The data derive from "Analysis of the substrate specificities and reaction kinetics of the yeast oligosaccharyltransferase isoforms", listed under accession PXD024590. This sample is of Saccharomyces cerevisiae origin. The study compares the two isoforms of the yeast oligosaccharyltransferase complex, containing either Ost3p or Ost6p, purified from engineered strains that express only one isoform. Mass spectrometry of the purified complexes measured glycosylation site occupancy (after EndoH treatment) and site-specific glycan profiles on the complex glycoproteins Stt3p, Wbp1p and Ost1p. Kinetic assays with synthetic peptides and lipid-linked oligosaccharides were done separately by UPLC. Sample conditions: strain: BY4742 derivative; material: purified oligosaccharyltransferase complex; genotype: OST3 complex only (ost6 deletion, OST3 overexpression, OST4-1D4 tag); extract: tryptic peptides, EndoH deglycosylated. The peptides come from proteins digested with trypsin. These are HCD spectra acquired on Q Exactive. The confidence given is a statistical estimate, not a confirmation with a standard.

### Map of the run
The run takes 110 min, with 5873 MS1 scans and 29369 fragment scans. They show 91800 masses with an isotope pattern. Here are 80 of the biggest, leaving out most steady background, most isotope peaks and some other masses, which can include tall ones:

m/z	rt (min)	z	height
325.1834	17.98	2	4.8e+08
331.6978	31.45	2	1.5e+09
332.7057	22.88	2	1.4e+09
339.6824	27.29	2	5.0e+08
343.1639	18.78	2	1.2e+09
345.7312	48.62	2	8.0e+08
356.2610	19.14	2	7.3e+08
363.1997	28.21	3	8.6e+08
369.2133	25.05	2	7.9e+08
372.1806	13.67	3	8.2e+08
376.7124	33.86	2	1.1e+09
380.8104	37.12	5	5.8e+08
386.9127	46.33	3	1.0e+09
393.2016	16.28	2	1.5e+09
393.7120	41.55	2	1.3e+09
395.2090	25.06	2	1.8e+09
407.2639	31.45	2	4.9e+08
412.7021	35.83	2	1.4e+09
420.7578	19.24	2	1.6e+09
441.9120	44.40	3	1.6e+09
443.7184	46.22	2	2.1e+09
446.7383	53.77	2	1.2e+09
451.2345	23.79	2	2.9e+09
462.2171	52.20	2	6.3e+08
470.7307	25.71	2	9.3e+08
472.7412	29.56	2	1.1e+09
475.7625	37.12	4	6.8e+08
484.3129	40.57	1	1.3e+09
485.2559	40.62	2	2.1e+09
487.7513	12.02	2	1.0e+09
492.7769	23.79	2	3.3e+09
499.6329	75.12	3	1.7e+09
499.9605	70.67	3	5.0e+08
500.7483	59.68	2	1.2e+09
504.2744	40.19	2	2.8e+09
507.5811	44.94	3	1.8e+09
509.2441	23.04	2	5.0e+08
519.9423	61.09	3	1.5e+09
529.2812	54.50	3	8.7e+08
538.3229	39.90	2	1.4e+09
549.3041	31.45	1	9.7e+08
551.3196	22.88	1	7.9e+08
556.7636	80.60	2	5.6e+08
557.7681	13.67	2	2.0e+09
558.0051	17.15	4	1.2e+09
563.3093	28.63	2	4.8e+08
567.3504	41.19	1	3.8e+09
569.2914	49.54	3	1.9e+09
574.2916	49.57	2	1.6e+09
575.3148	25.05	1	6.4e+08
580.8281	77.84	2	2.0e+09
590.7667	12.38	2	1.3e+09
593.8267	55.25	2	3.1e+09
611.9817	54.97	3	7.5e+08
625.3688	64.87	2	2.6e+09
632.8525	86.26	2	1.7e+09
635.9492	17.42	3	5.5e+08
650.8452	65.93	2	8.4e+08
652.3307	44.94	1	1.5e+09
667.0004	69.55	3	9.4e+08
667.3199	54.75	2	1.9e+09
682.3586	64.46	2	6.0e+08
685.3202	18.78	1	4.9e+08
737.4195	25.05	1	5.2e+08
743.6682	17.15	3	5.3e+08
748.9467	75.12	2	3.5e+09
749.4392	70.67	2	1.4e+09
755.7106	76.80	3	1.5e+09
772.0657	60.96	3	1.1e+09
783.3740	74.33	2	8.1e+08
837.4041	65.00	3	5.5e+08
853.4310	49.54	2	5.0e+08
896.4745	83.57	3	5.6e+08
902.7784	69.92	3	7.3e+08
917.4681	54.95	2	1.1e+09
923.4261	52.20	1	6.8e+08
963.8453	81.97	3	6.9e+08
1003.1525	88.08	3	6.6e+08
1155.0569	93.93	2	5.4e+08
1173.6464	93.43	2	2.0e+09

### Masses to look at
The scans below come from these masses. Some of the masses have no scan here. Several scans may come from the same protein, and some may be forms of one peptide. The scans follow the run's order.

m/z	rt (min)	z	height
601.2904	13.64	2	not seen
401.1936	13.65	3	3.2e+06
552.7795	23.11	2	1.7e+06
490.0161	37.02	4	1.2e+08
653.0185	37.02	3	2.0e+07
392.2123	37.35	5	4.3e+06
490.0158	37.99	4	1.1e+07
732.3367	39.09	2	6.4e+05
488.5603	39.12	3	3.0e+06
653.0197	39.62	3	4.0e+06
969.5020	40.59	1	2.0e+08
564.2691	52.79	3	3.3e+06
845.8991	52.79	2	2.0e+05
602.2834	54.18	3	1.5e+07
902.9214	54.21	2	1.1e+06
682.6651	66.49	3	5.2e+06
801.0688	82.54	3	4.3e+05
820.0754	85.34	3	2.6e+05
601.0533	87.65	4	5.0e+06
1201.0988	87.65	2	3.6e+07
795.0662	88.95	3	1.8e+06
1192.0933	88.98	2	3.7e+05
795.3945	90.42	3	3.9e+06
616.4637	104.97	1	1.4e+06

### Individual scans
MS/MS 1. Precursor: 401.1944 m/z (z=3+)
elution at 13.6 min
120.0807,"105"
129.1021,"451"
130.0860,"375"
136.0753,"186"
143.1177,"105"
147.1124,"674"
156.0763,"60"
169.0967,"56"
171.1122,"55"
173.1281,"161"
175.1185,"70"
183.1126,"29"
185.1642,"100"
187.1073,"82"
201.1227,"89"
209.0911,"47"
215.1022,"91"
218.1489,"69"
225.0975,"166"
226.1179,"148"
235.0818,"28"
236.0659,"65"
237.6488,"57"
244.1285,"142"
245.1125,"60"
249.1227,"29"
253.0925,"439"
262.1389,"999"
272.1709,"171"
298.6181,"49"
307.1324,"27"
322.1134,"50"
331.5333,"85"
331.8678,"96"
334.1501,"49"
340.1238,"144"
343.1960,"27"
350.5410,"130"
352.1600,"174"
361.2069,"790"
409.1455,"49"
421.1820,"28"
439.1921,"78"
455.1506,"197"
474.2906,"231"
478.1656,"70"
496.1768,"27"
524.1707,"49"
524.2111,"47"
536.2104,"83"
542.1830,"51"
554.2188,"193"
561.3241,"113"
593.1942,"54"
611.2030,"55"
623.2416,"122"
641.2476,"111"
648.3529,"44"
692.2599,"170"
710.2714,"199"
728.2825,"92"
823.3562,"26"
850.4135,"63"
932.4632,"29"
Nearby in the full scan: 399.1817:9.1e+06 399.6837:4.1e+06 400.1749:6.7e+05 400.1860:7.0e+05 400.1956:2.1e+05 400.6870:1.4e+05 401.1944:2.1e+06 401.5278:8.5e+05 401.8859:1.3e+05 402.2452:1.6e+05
Sequence: VDHSDSSLVDK
P(correct): 99%
Fragment annotation: 129.10: y1-H2O, 130.09: y1-NH3, 147.11: y1, 173.13: internal SL-CO, 183.11: internal SL-H2O, 187.11: a2, 201.12: internal SL, 215.10: b2, 225.10: internal HS, 237.65: y4^2, 244.13: y2-H2O, 245.11: y2-NH3, 253.09: internal DH, 262.14: y2, 322.11: internal DHS-H2O, 334.15: b3-H2O, 340.12: internal DHS, 343.20: y3-H2O, 352.16: b3, 361.21: y3, 421.18: b8^2, 439.19: b4, 455.15: internal DHSD, 474.29: y4, 536.21: b5-H2O, 554.22: b5, 561.32: y5, 623.24: b6-H2O, 641.25: b6, 648.35: y6, 710.27: b7-H2O, 728.28: b7, 823.36: b8-H2O, 850.41: y8

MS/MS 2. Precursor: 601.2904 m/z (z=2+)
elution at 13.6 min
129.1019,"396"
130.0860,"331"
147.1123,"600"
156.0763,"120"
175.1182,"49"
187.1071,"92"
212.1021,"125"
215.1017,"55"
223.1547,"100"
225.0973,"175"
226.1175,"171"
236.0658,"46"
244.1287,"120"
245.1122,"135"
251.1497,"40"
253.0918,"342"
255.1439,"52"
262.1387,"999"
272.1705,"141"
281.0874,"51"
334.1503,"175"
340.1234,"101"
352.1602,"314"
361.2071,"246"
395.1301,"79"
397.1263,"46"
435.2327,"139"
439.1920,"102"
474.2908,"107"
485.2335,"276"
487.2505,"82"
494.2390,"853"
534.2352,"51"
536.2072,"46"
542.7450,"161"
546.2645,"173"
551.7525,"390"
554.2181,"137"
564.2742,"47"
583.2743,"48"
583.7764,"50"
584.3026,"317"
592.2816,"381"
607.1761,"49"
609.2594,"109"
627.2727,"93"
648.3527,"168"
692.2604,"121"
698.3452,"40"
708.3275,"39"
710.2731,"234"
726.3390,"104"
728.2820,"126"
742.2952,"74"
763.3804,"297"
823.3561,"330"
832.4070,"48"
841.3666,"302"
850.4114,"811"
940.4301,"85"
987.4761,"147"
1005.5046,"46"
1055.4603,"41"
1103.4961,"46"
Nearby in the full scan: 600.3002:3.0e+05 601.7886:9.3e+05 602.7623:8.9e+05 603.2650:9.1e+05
Same neutral mass as scan 1, in a different charge state and at about the same time. Recurring here: that scan's b5, b7, y1, y2, y3, y4, y6 and y8.
Sequence: VDHSDSSLVDK
P(correct): 99%
Fragment annotation: 129.10: y1-H2O, 130.09: y1-NH3, 147.11: y1, 187.11: a2, 215.10: b2, 225.10: internal HS, 244.13: y2-H2O, 245.11: y2-NH3, 253.09: internal DH, 262.14: y2, 334.15: b3-H2O, 340.12: internal DHS, 352.16: b3, 361.21: y3, 439.19: b4, 474.29: y4, 485.23: y9-H2O^2, 494.24: y9^2, 536.21: b5-H2O, 542.75: y10-H2O^2, 551.75: y10^2, 554.22: b5, 592.28: parent-H2O^2, 648.35: y6, 710.27: b7-H2O, 728.28: b7, 763.38: y7, 823.36: b8-H2O, 832.41: y8-H2O, 841.37: b8, 850.41: y8, 940.43: b9, 987.48: y9, 1055.46: b10

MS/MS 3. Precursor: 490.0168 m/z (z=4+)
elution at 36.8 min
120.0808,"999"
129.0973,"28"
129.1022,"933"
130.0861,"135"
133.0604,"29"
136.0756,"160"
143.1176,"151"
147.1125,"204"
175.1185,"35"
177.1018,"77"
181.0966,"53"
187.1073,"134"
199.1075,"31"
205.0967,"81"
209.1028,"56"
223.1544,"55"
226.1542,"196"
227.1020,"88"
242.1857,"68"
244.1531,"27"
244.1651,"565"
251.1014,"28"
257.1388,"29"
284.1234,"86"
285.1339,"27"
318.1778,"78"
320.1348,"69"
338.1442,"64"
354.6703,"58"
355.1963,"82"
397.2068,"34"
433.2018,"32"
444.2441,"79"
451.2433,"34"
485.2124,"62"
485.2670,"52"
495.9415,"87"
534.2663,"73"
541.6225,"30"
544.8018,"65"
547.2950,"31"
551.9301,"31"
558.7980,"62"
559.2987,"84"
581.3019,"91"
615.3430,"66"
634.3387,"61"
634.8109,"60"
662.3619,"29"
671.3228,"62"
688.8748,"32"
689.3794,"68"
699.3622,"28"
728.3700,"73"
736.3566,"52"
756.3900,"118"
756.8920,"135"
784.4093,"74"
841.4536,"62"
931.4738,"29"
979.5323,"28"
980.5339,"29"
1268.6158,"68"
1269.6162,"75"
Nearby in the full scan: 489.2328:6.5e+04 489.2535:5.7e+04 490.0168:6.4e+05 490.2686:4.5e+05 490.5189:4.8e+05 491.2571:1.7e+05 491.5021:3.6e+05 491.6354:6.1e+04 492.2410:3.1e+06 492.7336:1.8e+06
Sequence: FGIKPEIH(cam)HIFHAEPK
P(correct): 45%
Alternative assignments: FGIKPE(cam)IHHIFHAEPK, probability 15%; FGIKPEIHH(cam)IFHAEPK, probability 10%; anything else, probability 30%
The site of the modification is ambiguous.
Fragment annotation under the best match: 120.08: F immonium, 129.10: y1-H2O, 130.09: y1-NH3, 147.11: y1, 177.10: a2, 187.11: y3^2, 199.11: internal PE-CO, 205.10: b2, 209.10: internal HA, 226.15: y2-H2O, 227.10: internal PE, 242.19: internal IK, 244.17: y2, 257.14: internal FH-CO, 285.13: internal FH, 318.18: b3, 320.13: internal HAE-H2O, 338.14: internal HAE, 355.20: y3-H2O, 444.24: y4, 485.21: internal FHAE, 534.27: internal PEIH(cam), 547.30: y13^3, 558.80: b9^2, 559.30: b9^2 13C, 581.30: y5, 615.34: b10^2, 634.34: y10-H2O^2, 671.32: internal PEIH(cam)H, 688.87: b11^2, 728.37: y6, 756.39: y12^2, 756.89: y12^2 13C, 784.41: b13-NH3^2, 841.45: y7, 979.53: b8, 980.53: b8 13C

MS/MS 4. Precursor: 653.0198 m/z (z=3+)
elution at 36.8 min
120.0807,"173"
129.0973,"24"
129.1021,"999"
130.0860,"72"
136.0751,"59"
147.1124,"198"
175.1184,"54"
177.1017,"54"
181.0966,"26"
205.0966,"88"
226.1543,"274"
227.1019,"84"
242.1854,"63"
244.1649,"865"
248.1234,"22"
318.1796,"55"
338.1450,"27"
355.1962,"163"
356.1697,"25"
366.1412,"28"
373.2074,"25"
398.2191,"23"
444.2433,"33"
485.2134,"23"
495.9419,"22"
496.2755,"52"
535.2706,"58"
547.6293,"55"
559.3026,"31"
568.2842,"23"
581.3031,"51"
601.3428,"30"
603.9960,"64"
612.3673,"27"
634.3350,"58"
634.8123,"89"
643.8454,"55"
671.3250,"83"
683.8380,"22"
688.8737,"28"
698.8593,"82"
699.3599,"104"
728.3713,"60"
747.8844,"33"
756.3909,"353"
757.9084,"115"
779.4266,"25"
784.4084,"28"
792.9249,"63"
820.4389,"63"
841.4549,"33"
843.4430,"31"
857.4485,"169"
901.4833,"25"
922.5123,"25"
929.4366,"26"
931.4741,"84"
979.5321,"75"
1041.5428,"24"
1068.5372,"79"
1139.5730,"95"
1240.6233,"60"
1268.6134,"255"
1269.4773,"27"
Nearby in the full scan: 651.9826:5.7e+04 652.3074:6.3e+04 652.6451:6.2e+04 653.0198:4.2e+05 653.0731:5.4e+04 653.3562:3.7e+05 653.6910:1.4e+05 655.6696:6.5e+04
Sequence: FGIKPEIHH(cam)IFHAEPK
P(correct): 30%
Alternative assignments: FGIKPEIH(cam)HIFHAEPK, probability 30%; FGIKPE(cam)IHHIFHAEPK, probability 10%; anything else, probability 30%
The site of the modification is ambiguous.
Fragment annotation under the best match: 120.08: F immonium, 129.10: y1-H2O, 130.09: y1-NH3, 147.11: y1, 177.10: a2, 205.10: b2, 226.15: y2-H2O, 227.10: internal PE, 242.19: internal IK, 244.16: y2, 318.18: b3, 338.15: internal HAE, 355.20: y3-H2O, 356.17: internal FHA, 373.21: y3, 398.22: internal IFH, 444.24: y4, 485.21: internal FHAE, 581.30: y5, 604.00: y15^3, 634.34: y10-H2O^2, 671.33: internal PEIHH(cam), 688.87: b11^2, 698.86: y11-H2O^2, 699.36: y11-H2O^2 13C, 728.37: y6, 756.39: y12^2, 784.41: b13-NH3^2, 792.92: b13^2, 820.44: y13^2, 841.45: y7, 857.45: b14^2, 922.51: b8

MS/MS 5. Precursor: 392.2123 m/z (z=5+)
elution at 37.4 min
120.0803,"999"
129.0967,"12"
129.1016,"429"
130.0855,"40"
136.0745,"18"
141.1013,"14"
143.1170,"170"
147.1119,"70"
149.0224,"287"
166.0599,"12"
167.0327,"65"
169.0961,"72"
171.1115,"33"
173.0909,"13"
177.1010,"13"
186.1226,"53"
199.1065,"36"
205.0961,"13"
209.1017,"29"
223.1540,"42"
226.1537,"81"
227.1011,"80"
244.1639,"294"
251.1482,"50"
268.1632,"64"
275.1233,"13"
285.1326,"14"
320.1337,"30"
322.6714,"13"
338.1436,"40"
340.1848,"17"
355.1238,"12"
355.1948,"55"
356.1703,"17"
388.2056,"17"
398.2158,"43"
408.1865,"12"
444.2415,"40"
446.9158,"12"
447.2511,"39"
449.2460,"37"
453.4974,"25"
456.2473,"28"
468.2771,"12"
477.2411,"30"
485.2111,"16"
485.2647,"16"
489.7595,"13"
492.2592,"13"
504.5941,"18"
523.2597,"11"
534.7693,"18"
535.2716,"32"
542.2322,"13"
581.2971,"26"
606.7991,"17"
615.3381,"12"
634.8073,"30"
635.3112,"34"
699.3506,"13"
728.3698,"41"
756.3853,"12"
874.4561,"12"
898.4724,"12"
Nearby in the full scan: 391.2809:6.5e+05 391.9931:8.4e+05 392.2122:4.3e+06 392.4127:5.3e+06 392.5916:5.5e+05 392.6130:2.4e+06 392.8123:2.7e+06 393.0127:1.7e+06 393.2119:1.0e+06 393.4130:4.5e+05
Sequence: FGIKPEIH(cam)HIFHAEPK
P(correct): 25%
Alternative assignments: FGIKPE(cam)IHHIFHAEPK, probability 5%; anything else, probability 70%
The site of the modification is ambiguous.
Fragment annotation under the best match: 120.08: F immonium, 129.10: y1-H2O, 130.09: y1-NH3, 143.12: internal GI-CO, 147.11: y1, 171.11: internal GI, 177.10: a2, 199.11: internal PE-CO, 205.10: b2, 209.10: internal HA, 223.15: internal HI-CO, 226.15: y2-H2O, 227.10: internal PE, 244.16: y2, 251.15: internal HI, 285.13: internal FH, 320.13: internal HAE-H2O, 338.14: internal HAE, 340.18: internal PEI, 355.19: y3-H2O, 356.17: y6-NH3^2, 398.22: internal HIF, 444.24: y4, 468.28: internal IKPE, 485.21: internal FHAE, 489.76: y8^2, 504.59: y12^3, 535.27: internal HIFH, 581.30: y5, 615.34: b10^2, 699.35: y11-NH3^2, 728.37: y6, 756.39: y12^2

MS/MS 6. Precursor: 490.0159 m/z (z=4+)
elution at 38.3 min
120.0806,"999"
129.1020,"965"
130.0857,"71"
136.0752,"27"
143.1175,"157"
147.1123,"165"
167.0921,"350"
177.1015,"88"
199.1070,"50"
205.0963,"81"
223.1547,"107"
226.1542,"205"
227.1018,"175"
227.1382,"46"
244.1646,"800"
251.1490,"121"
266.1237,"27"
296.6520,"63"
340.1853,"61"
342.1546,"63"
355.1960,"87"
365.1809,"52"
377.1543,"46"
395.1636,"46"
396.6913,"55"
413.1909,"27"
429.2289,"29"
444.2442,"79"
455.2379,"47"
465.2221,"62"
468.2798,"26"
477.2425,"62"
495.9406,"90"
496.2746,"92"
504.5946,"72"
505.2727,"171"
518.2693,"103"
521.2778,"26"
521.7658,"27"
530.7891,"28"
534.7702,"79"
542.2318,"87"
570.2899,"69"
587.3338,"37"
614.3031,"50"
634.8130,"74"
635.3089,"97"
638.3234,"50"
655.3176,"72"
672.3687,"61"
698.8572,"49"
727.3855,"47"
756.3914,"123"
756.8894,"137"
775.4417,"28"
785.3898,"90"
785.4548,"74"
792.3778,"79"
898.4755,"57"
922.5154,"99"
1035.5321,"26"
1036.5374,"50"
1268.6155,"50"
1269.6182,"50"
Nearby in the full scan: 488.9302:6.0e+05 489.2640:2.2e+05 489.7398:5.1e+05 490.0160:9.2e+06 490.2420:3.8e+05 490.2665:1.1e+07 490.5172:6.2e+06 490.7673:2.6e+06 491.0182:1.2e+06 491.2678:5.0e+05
Sequence: FGIKPEIHHIFH(cam)AEPK
P(correct): 75%
Alternative assignments: anything else, probability 25%
Fragment annotation: 120.08: F immonium, 129.10: y1-H2O, 130.09: y1-NH3, 147.11: y1, 177.10: a2, 199.11: internal PE-CO, 205.10: b2, 223.15: internal IH-CO, 226.15: y2-H2O, 227.10: internal PE, 227.14: y2-NH3, 244.16: y2, 251.15: internal IH, 266.12: internal H(cam)A, 340.19: internal PEI, 342.15: internal FH(cam), 355.20: y3-H2O, 377.15: internal H(cam)AE-H2O, 395.16: internal H(cam)AE, 413.19: internal FH(cam)A, 429.23: y10^3, 444.24: y4, 455.24: internal IFH(cam), 468.28: internal IKPE, 477.24: internal PEIH, 504.59: y12^3, 505.27: b12^3, 518.27: y8^2, 521.28: b9-H2O^2, 542.23: internal FH(cam)AE, 614.30: internal PEIHH, 638.32: y5, 672.37: b6, 698.86: y11-H2O^2, 727.39: internal PEIHHI, 756.39: y12^2, 756.89: y12^2 13C, 785.39: y6, 785.45: b7, 898.48: y7, 922.52: b8, 1035.53: y8

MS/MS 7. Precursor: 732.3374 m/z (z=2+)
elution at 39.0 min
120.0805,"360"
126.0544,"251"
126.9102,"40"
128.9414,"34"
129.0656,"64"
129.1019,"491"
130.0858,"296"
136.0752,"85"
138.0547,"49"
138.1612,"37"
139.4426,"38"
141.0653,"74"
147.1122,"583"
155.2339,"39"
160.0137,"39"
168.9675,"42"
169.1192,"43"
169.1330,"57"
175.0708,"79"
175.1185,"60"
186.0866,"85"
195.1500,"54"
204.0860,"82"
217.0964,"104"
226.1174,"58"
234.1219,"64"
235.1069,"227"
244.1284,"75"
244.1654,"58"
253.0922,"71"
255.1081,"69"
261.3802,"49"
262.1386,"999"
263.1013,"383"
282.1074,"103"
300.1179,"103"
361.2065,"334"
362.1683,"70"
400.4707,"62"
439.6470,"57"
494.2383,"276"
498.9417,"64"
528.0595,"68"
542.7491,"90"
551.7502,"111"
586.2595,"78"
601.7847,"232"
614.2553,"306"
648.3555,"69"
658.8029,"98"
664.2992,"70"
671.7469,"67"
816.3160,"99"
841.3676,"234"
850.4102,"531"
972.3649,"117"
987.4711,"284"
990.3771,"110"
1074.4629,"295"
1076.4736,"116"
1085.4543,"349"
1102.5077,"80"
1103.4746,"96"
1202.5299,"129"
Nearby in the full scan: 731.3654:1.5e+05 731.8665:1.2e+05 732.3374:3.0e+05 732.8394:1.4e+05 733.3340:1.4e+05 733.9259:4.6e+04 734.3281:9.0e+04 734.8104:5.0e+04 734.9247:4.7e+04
Against scan 2, the neutral mass is about 262.09 Da heavier. Shared peaks include scan 2's y1, y2, y3, y6, y8, y9, y9^2 and y10^2. Moved by the same mass: that scan's b3 to 614.26 (b5 here), b5 to 816.32 (b7 here), b7 to 990.38 (b9 here), b9 to 1202.53 (b11 here).
Sequence: FDVDHSDSSLVDK
P(correct): 99%
Fragment annotation: 120.08: F immonium, 129.10: y1-H2O, 130.09: y1-NH3, 147.11: y1, 175.07: internal SS, 235.11: a2, 244.13: y2-H2O, 253.09: internal DH, 262.14: y2, 263.10: b2, 361.21: y3, 362.17: b3, 494.24: y9^2, 542.75: y10-H2O^2, 551.75: y10^2, 586.26: a5, 614.26: b5, 648.36: y6, 658.80: y12^2, 816.32: b7, 850.41: y8, 972.36: b9-H2O, 987.47: y9, 990.38: b9, 1085.45: b10-H2O, 1102.51: y10, 1202.53: b11

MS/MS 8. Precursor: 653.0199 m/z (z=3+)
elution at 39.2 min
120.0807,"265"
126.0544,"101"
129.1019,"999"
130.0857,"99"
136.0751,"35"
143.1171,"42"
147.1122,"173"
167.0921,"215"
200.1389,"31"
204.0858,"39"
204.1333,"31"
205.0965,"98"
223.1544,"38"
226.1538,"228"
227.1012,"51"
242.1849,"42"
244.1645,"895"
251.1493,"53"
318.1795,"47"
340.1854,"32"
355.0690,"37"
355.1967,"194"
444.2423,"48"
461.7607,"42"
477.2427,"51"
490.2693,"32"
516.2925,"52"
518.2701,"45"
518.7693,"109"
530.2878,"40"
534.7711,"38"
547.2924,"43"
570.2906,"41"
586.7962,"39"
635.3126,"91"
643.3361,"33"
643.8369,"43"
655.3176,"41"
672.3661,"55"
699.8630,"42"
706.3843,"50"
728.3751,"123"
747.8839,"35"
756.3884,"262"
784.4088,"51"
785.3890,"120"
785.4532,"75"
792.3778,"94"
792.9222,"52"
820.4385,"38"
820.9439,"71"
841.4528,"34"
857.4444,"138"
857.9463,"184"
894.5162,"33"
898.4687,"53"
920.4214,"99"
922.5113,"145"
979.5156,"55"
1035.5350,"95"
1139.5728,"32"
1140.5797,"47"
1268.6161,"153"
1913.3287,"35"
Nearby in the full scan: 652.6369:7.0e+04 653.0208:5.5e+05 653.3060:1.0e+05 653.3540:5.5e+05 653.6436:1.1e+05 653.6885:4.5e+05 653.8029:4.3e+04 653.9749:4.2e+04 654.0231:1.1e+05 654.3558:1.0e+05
Sequence: FGIKPEIHHIFH(cam)AEPK
P(correct): 65%
Alternative assignments: FGIKPEIHH(cam)IFHAEPK, probability 10%; anything else, probability 25%
The site of the modification is ambiguous.
Fragment annotation under the best match: 120.08: F immonium, 129.10: y1-H2O, 130.09: y1-NH3, 147.11: y1, 205.10: b2, 223.15: internal IH-CO, 226.15: y2-H2O, 227.10: internal PE, 242.18: internal IK, 244.16: y2, 251.15: internal IH, 318.18: b3, 340.19: internal PEI, 355.20: y3-H2O, 444.24: y4, 461.76: b8^2, 477.24: internal PEIH, 518.27: y8^2, 530.29: b9^2, 547.29: y13^3, 586.80: y9^2, 643.34: y10^2, 643.84: y10^2 13C, 672.37: b6, 756.39: y12^2, 784.41: b13-NH3^2, 785.39: y6, 785.45: b7, 792.92: b13^2, 820.44: y13^2, 820.94: y13^2 13C, 857.44: b14^2, 857.95: b14^2 13C, 894.52: a8, 898.47: y7, 922.51: b8, 1035.54: y8

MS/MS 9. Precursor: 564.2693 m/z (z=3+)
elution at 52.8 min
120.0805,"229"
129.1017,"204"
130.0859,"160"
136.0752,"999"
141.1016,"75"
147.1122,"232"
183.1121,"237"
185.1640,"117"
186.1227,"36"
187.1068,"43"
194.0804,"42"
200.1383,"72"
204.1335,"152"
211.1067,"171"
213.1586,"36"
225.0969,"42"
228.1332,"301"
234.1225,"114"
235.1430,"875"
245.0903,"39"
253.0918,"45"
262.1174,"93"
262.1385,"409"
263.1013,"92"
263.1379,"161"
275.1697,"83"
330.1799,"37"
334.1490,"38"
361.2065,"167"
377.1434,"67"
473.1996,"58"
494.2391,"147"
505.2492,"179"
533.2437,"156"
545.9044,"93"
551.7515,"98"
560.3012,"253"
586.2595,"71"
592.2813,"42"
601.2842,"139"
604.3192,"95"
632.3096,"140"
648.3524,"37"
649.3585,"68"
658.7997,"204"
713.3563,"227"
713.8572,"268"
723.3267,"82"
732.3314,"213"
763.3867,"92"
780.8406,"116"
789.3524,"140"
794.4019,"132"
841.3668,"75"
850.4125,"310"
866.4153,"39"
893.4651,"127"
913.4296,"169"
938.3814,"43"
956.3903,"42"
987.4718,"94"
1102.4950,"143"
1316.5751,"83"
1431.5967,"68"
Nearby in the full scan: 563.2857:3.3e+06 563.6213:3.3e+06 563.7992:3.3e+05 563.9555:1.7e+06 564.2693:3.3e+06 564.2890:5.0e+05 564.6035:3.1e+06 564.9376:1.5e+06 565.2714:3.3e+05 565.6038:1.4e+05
Relative to scan 7, the neutral mass is about 227.13 Da heavier. Shared peaks include scan 7's y3, y6, y8, y9, y9^2, y10, y10^2 and y12^2.
Sequence: LNFDVDHSDSSLVDK
P(correct): 99%
Fragment annotation: 120.08: F immonium, 129.10: y1-H2O, 130.09: y1-NH3, 147.11: y1, 200.14: a2, 211.11: b2-NH3, 228.13: b2, 262.14: y2, 361.21: y3, 377.14: internal NFD, 473.20: b4-NH3, 494.24: y9^2, 551.75: y10^2, 592.28: y11-H2O^2, 601.28: y11^2, 648.35: y6, 658.80: y12^2, 723.33: y13-H2O^2, 732.33: y13^2, 763.39: y7, 780.84: y14-NH3^2, 789.35: y14^2, 850.41: y8, 987.47: y9, 1102.50: y10

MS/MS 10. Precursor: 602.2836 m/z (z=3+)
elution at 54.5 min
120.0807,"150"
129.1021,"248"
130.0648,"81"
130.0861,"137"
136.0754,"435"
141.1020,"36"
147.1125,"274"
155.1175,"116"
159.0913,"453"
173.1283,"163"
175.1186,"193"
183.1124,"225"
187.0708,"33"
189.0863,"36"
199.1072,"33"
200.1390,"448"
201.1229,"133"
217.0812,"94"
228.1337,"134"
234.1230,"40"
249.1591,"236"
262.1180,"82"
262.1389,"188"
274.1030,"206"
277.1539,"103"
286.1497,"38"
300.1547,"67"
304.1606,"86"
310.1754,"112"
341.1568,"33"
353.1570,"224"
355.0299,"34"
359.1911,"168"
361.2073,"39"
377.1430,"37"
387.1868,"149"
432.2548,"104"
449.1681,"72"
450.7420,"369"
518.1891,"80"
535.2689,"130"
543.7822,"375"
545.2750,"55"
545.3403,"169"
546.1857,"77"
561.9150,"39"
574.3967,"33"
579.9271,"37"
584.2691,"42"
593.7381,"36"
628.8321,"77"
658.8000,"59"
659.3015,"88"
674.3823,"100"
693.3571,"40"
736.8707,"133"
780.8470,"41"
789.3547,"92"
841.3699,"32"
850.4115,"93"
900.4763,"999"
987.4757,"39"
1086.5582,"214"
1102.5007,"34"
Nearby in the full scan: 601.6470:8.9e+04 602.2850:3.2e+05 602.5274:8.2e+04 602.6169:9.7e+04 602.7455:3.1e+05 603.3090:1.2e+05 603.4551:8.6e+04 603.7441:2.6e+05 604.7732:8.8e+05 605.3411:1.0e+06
Compared with scan 9, the neutral mass is about 114.04 Da heavier. The peaks in common include that scan's y1, y2, y3, y8, y9, y10, y12^2 and y14^2.
Sequence: NLNFDVDHSDSSLVDK
P(correct): 99%
Fragment annotation: 120.08: F immonium, 129.10: y1-H2O, 130.09: y1-NH3, 147.11: y1, 200.14: a2, 228.13: b2, 262.14: y2, 361.21: y3, 658.80: y12^2, 659.30: y12^2 13C, 780.85: y14-NH3^2, 789.35: y14^2, 850.41: y8, 987.48: y9, 1102.50: y10

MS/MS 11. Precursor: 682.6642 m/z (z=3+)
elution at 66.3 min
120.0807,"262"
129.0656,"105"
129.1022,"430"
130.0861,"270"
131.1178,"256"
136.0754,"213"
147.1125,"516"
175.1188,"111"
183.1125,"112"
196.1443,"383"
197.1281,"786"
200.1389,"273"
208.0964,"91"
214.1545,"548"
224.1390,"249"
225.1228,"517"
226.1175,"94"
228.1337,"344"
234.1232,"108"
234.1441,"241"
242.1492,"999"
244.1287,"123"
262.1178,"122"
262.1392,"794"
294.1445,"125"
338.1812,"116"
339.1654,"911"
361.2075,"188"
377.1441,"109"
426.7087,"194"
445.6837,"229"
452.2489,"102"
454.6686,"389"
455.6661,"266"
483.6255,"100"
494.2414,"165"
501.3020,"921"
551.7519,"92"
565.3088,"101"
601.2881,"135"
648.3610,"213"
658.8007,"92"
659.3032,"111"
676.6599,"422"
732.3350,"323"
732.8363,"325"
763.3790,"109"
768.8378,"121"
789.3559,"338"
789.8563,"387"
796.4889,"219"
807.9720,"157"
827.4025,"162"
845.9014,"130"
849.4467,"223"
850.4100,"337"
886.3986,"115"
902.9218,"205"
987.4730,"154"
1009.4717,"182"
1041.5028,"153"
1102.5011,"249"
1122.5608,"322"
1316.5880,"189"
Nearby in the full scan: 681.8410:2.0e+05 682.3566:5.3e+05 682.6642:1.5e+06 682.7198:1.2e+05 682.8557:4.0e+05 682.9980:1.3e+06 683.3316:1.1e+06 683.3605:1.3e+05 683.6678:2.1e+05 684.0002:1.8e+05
Relative to scan 10, this peptide measures about 241.14 Da heavier. The peaks in common include that scan's y1, y2, y3, y8, y9, y10, y12^2 and y14^2.
Sequence: QLNLNFDVDHSDSSLVDK
P(correct): 99%
Fragment annotation: 120.08: F immonium, 129.10: y1-H2O, 130.09: y1-NH3, 147.11: y1, 200.14: internal LN-CO, 214.15: a2, 224.14: b2-H2O, 225.12: b2-NH3, 228.13: internal LN, 234.12: internal NF-CO, 242.15: b2, 244.13: y2-H2O, 262.12: internal NF, 262.14: y2, 338.18: b3-H2O, 339.17: b3-NH3, 361.21: y3, 377.14: internal NFD, 452.25: b4-NH3, 494.24: y9^2, 551.75: y10^2, 565.31: b5-H2O, 601.29: y11^2, 648.36: y6, 658.80: y12^2, 659.30: y12^2 13C, 676.66: parent-H2O^3, 732.34: y13^2, 732.84: y13^2 13C, 763.38: y7, 789.36: y14^2, 789.86: y14^2 13C, 827.40: b7-H2O, 845.90: y15^2, 850.41: y8, 902.92: y16^2, 987.47: y9, 1041.50: b9-H2O, 1102.50: y10, 1316.59: y12

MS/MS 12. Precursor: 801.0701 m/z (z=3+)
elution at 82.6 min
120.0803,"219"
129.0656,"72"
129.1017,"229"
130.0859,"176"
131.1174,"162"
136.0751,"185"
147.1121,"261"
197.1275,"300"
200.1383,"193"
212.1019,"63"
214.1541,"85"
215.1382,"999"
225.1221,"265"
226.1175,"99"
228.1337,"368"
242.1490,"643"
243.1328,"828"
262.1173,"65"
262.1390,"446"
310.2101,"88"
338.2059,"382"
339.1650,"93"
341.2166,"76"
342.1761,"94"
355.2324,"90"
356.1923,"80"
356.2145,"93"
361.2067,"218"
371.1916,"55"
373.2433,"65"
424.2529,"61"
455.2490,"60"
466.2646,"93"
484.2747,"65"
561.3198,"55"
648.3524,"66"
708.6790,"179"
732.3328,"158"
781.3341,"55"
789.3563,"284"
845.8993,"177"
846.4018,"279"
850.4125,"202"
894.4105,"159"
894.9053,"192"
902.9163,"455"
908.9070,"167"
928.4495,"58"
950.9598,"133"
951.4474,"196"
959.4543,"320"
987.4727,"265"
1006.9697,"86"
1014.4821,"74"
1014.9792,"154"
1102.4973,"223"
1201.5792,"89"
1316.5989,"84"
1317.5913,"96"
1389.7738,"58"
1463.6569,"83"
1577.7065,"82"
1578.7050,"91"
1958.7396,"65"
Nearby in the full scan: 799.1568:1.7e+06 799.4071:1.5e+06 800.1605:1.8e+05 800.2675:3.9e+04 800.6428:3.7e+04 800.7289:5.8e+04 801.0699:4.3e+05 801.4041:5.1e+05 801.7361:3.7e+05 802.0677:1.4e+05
Compared with scan 11, the neutral mass is about 355.22 Da heavier. Recurring here: that scan's y8, y9, y10, y12, y13^2, y14^2, y15^2 and y16^2.
Sequence: EILQLNLNFDVDHSDSSLVDK
P(correct): 99%
Fragment annotation: 120.08: F immonium, 129.10: y1-H2O, 130.09: y1-NH3, 147.11: y1, 200.14: internal LN-CO, 214.15: internal LQ-CO, 215.14: a2, 225.12: b2-H2O, 228.13: internal LN, 242.15: internal LQ, 243.13: b2, 262.12: internal NF, 262.14: y2, 338.21: b3-H2O, 341.22: internal LNL, 342.18: internal NLN, 355.23: internal ILQ, 356.19: internal QLN, 356.21: b3, 361.21: y3, 466.26: b4-H2O, 484.27: b4, 561.32: y5, 648.35: y6, 732.33: y13^2, 789.36: y14^2, 845.90: y15^2, 846.40: y15^2 13C, 850.41: y8, 894.41: y16-NH3^2, 894.91: y16-NH3^2 13C, 902.92: y16^2, 959.45: y17^2, 987.47: y9, 1014.48: y18-H2O^2, 1014.98: y18-NH3^2, 1102.50: y10, 1201.58: y11, 1316.60: y12, 1317.59: y12 13C, 1463.66: y13, 1577.71: y14, 1578.71: y14 13C

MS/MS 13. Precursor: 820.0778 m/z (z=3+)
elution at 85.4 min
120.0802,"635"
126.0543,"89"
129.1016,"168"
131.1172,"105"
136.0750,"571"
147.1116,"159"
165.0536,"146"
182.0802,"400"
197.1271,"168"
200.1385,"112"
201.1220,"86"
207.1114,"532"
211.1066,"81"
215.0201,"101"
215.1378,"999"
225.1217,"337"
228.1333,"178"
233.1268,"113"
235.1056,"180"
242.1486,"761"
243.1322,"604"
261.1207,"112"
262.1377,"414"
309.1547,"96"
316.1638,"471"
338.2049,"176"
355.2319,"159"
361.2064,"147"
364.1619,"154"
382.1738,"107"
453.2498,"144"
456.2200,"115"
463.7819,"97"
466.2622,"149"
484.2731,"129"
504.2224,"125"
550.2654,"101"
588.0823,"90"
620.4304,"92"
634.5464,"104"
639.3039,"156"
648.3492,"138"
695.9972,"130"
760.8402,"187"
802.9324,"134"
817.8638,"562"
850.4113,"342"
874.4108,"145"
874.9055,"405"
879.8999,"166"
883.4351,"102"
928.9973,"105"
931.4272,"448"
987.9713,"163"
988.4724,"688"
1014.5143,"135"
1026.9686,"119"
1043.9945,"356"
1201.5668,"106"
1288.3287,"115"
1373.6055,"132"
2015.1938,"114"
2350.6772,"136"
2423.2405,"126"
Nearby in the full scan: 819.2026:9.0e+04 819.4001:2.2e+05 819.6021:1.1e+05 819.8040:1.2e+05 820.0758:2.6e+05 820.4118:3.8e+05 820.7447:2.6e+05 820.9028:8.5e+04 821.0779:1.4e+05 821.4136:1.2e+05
Against scan 12, this peptide measures about 57.02 Da heavier. Shared peaks include scan 12's b2, b4, y1, y2, y3, y6, y8 and y11. Shifted by that mass, divided by the ion's charge: scan 12's y12 to 1373.61, y13^2 to 760.84, y14^2 to 817.86, y15^2 to 874.41, y16^2 to 931.43.
Sequence: EILQLNLNFD(cam)VDHSDSSLVDK
P(correct): 50%
Alternative assignments: EILQLNLNFDVDH(cam)SDSSLVDK, probability 30%; EILQLNLNFDVD(cam)HSDSSLVDK, probability 5%
The site of the modification is ambiguous.
Fragment annotation under the best match: 120.08: F immonium, 129.10: y1-H2O, 147.11: y1, 200.14: internal LN-CO, 201.12: internal SL, 215.14: a2, 225.12: b2-H2O, 228.13: internal LN, 242.15: internal LQ, 243.13: b2, 262.14: y2, 316.16: y6-NH3^2, 338.20: b3-H2O, 355.23: internal ILQ, 361.21: y3, 466.26: b4-H2O, 484.27: b4, 648.35: y6, 760.84: y13^2, 817.86: y14^2, 850.41: y8, 874.41: y15^2, 931.43: y16^2, 987.97: y17^2, 1201.57: y11, 1373.61: y12

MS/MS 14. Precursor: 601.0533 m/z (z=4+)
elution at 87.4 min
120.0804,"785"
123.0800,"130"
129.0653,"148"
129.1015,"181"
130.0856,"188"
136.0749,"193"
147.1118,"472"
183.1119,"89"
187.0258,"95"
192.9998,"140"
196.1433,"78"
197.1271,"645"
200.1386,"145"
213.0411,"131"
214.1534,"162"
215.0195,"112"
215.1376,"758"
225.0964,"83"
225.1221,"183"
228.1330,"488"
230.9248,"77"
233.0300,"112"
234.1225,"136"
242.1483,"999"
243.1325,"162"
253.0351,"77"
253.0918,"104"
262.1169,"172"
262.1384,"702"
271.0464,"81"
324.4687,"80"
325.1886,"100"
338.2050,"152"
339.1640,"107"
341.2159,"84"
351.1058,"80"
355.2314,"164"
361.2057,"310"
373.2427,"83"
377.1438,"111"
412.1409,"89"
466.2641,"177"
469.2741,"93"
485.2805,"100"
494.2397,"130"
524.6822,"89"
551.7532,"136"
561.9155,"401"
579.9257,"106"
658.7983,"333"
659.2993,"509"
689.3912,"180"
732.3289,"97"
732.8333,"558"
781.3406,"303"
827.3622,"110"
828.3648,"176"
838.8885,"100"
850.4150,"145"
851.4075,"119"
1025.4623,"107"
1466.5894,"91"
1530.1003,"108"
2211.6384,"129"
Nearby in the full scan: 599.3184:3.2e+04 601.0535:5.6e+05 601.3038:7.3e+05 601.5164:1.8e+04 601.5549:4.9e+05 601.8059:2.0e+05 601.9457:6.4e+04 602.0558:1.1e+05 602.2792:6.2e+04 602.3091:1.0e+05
Same neutral mass as scan 12, in a different charge state, but 5 min later. Recurring here: that scan's b2, y1, y2, y3, y8 and y13^2.
Sequence: EILQLNLNFDVDHSDSSLVDK
P(correct): 90%
Fragment annotation: 120.08: F immonium, 129.10: y1-H2O, 130.09: y1-NH3, 147.11: y1, 215.14: a2, 225.12: b2-H2O, 243.13: b2, 262.14: y2, 338.21: b3-H2O, 341.22: internal LNL, 355.23: internal ILQ, 361.21: y3, 377.14: internal NFD, 466.26: b4-H2O, 469.27: internal LQLN, 494.24: y9^2, 551.75: y10^2, 658.80: y12^2, 659.30: y12^2 13C, 732.33: y13^2, 850.42: y8

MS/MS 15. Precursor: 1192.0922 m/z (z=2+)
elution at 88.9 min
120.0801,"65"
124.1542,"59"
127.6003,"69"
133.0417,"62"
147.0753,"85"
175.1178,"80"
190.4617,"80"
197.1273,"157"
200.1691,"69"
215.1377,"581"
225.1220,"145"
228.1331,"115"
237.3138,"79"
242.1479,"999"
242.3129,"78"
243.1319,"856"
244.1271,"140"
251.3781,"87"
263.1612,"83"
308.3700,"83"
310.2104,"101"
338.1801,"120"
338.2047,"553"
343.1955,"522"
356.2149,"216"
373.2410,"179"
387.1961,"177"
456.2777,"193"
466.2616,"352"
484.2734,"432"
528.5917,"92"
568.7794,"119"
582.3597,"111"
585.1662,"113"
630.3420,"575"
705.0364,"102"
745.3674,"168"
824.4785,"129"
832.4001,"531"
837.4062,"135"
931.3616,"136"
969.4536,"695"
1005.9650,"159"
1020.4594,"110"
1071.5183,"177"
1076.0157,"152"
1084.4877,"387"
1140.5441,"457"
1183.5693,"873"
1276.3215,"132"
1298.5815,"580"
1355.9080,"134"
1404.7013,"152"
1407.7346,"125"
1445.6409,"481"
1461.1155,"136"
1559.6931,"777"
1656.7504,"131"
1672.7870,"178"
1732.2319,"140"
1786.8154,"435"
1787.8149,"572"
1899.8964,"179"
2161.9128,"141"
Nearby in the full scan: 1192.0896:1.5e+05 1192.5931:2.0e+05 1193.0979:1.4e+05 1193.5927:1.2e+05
Relative to scan 14, this peptide measures about 18.01 Da lighter. Recurring here: that scan's b2. Shifted by that mass: scan 14's y2 to 244.13, y3 to 343.20, y8 to 832.40.
Sequence: EILQLNLNFDVDHSDSSLVD(-h2o)K
P(correct): 90%
Fragment annotation: 120.08: F immonium, 215.14: a2, 225.12: b2-H2O, 228.13: internal LN, 242.15: internal LQ, 243.13: b2, 244.13: y2, 338.20: b3-H2O, 343.20: y3, 356.21: b3, 456.28: y4, 466.26: b4-H2O, 484.27: b4, 630.34: y6, 745.37: y7, 824.48: b7, 832.40: y8, 969.45: y9, 1005.97: y18-NH3^2, 1084.49: y10, 1183.57: y11, 1298.58: y12, 1445.64: y13, 1559.69: y14, 1672.79: y15, 1786.82: y16, 1787.81: y16 13C, 1899.90: y17

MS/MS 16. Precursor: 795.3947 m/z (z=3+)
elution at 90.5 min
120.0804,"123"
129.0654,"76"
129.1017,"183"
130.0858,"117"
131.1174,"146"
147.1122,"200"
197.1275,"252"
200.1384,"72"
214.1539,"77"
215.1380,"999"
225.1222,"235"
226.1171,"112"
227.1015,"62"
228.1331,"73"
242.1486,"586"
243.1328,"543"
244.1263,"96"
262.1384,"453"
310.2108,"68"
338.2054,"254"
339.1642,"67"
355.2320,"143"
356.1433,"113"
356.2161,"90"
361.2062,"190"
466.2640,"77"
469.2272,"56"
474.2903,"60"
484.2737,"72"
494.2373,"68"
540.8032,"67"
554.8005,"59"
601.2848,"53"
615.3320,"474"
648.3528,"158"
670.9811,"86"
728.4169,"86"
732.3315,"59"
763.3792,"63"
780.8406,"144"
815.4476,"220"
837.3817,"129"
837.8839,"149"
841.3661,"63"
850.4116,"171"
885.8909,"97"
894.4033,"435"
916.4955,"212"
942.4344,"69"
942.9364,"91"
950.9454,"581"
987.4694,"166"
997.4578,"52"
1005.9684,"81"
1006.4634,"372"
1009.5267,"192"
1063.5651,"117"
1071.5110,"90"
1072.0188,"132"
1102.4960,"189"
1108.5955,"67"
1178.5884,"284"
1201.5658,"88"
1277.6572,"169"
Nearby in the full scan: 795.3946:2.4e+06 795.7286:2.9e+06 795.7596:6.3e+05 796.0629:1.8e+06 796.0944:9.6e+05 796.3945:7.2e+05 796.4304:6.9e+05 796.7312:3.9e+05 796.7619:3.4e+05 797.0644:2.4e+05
Against scan 14, this peptide measures about 17.02 Da lighter. The peaks in common include that scan's b2, y1, y2, y3, y8, y9^2 and y13^2.
Sequence: EILQLNLN(-nh3)FDVDHSDSSLVDK
P(correct): 75%
Alternative assignments: anything else, probability 25%
Fragment annotation: 120.08: F immonium, 129.10: y1-H2O, 130.09: y1-NH3, 147.11: y1, 200.14: internal LN-CO, 214.15: internal LQ-CO, 215.14: a2, 225.12: b2-H2O, 228.13: internal LN, 242.15: internal LQ, 243.13: b2, 244.13: y2-H2O, 262.14: y2, 338.21: b3-H2O, 355.23: internal ILQ, 356.22: b3, 361.21: y3, 466.26: b4-H2O, 474.29: y4, 484.27: b4, 494.24: y9^2, 601.28: y11^2, 648.35: y6, 732.33: y13^2, 763.38: y7, 780.84: y14^2, 837.38: y15^2, 837.88: y15^2 13C, 850.41: y8, 885.89: y16-NH3^2, 894.40: y16^2, 942.43: y17-NH3^2, 942.94: y17-NH3^2 13C, 950.95: y17^2, 987.47: y9, 1005.97: y18-H2O^2, 1006.46: y18-NH3^2, 1071.51: y19^2, 1072.02: y19^2 13C, 1102.50: y10, 1201.57: y11

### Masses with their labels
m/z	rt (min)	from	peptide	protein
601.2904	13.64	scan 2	VDHSDSSLVDK	SWP1
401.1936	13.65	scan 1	VDHSDSSLVDK	SWP1
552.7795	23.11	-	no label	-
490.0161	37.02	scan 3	FGIKPEIH(cam)HIFHAEPK (only a guess)	SWP1, if the peptide is right
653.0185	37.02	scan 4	FGIKPEIHH(cam)IFHAEPK (only a guess)	SWP1, if the peptide is right
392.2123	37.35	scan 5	FGIKPEIH(cam)HIFHAEPK (only a guess)	SWP1, if the peptide is right
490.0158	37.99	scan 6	FGIKPEIHHIFH(cam)AEPK (uncertain)	SWP1, if the peptide is right
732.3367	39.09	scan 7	FDVDHSDSSLVDK	SWP1
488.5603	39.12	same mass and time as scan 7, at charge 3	FDVDHSDSSLVDK	SWP1
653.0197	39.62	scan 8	FGIKPEIHHIFH(cam)AEPK (uncertain)	SWP1, if the peptide is right
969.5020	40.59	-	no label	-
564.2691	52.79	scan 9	LNFDVDHSDSSLVDK	SWP1
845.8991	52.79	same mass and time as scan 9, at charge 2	LNFDVDHSDSSLVDK	SWP1
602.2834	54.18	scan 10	NLNFDVDHSDSSLVDK	SWP1
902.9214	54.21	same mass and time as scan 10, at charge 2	NLNFDVDHSDSSLVDK	SWP1
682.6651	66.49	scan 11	QLNLNFDVDHSDSSLVDK	SWP1
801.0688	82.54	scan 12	EILQLNLNFDVDHSDSSLVDK	SWP1
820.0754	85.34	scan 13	EILQLNLNFD(cam)VDHSDSSLVDK (site uncertain)	SWP1
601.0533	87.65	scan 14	EILQLNLNFDVDHSDSSLVDK	SWP1
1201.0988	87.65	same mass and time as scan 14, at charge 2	EILQLNLNFDVDHSDSSLVDK	SWP1
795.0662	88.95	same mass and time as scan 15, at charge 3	EILQLNLNFDVDHSDSSLVD(-h2o)K	SWP1
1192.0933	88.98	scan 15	EILQLNLNFDVDHSDSSLVD(-h2o)K	SWP1
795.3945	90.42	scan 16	EILQLNLN(-nh3)FDVDHSDSSLVDK (uncertain)	SWP1, if the peptide is right
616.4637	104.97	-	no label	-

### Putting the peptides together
- Scans 1, 2, 7, 9, 10, 11, 12, 13, 14 and 15: 6 peptides of Dolichyl-diphosphooligosaccharide--protein glycosyltransferase subunit SWP1 (SWP1, Q02795). These scans cover residues 153-173 of its 286 residues. Scans 3, 4, 5, 6, 8 and 16 may belong here too.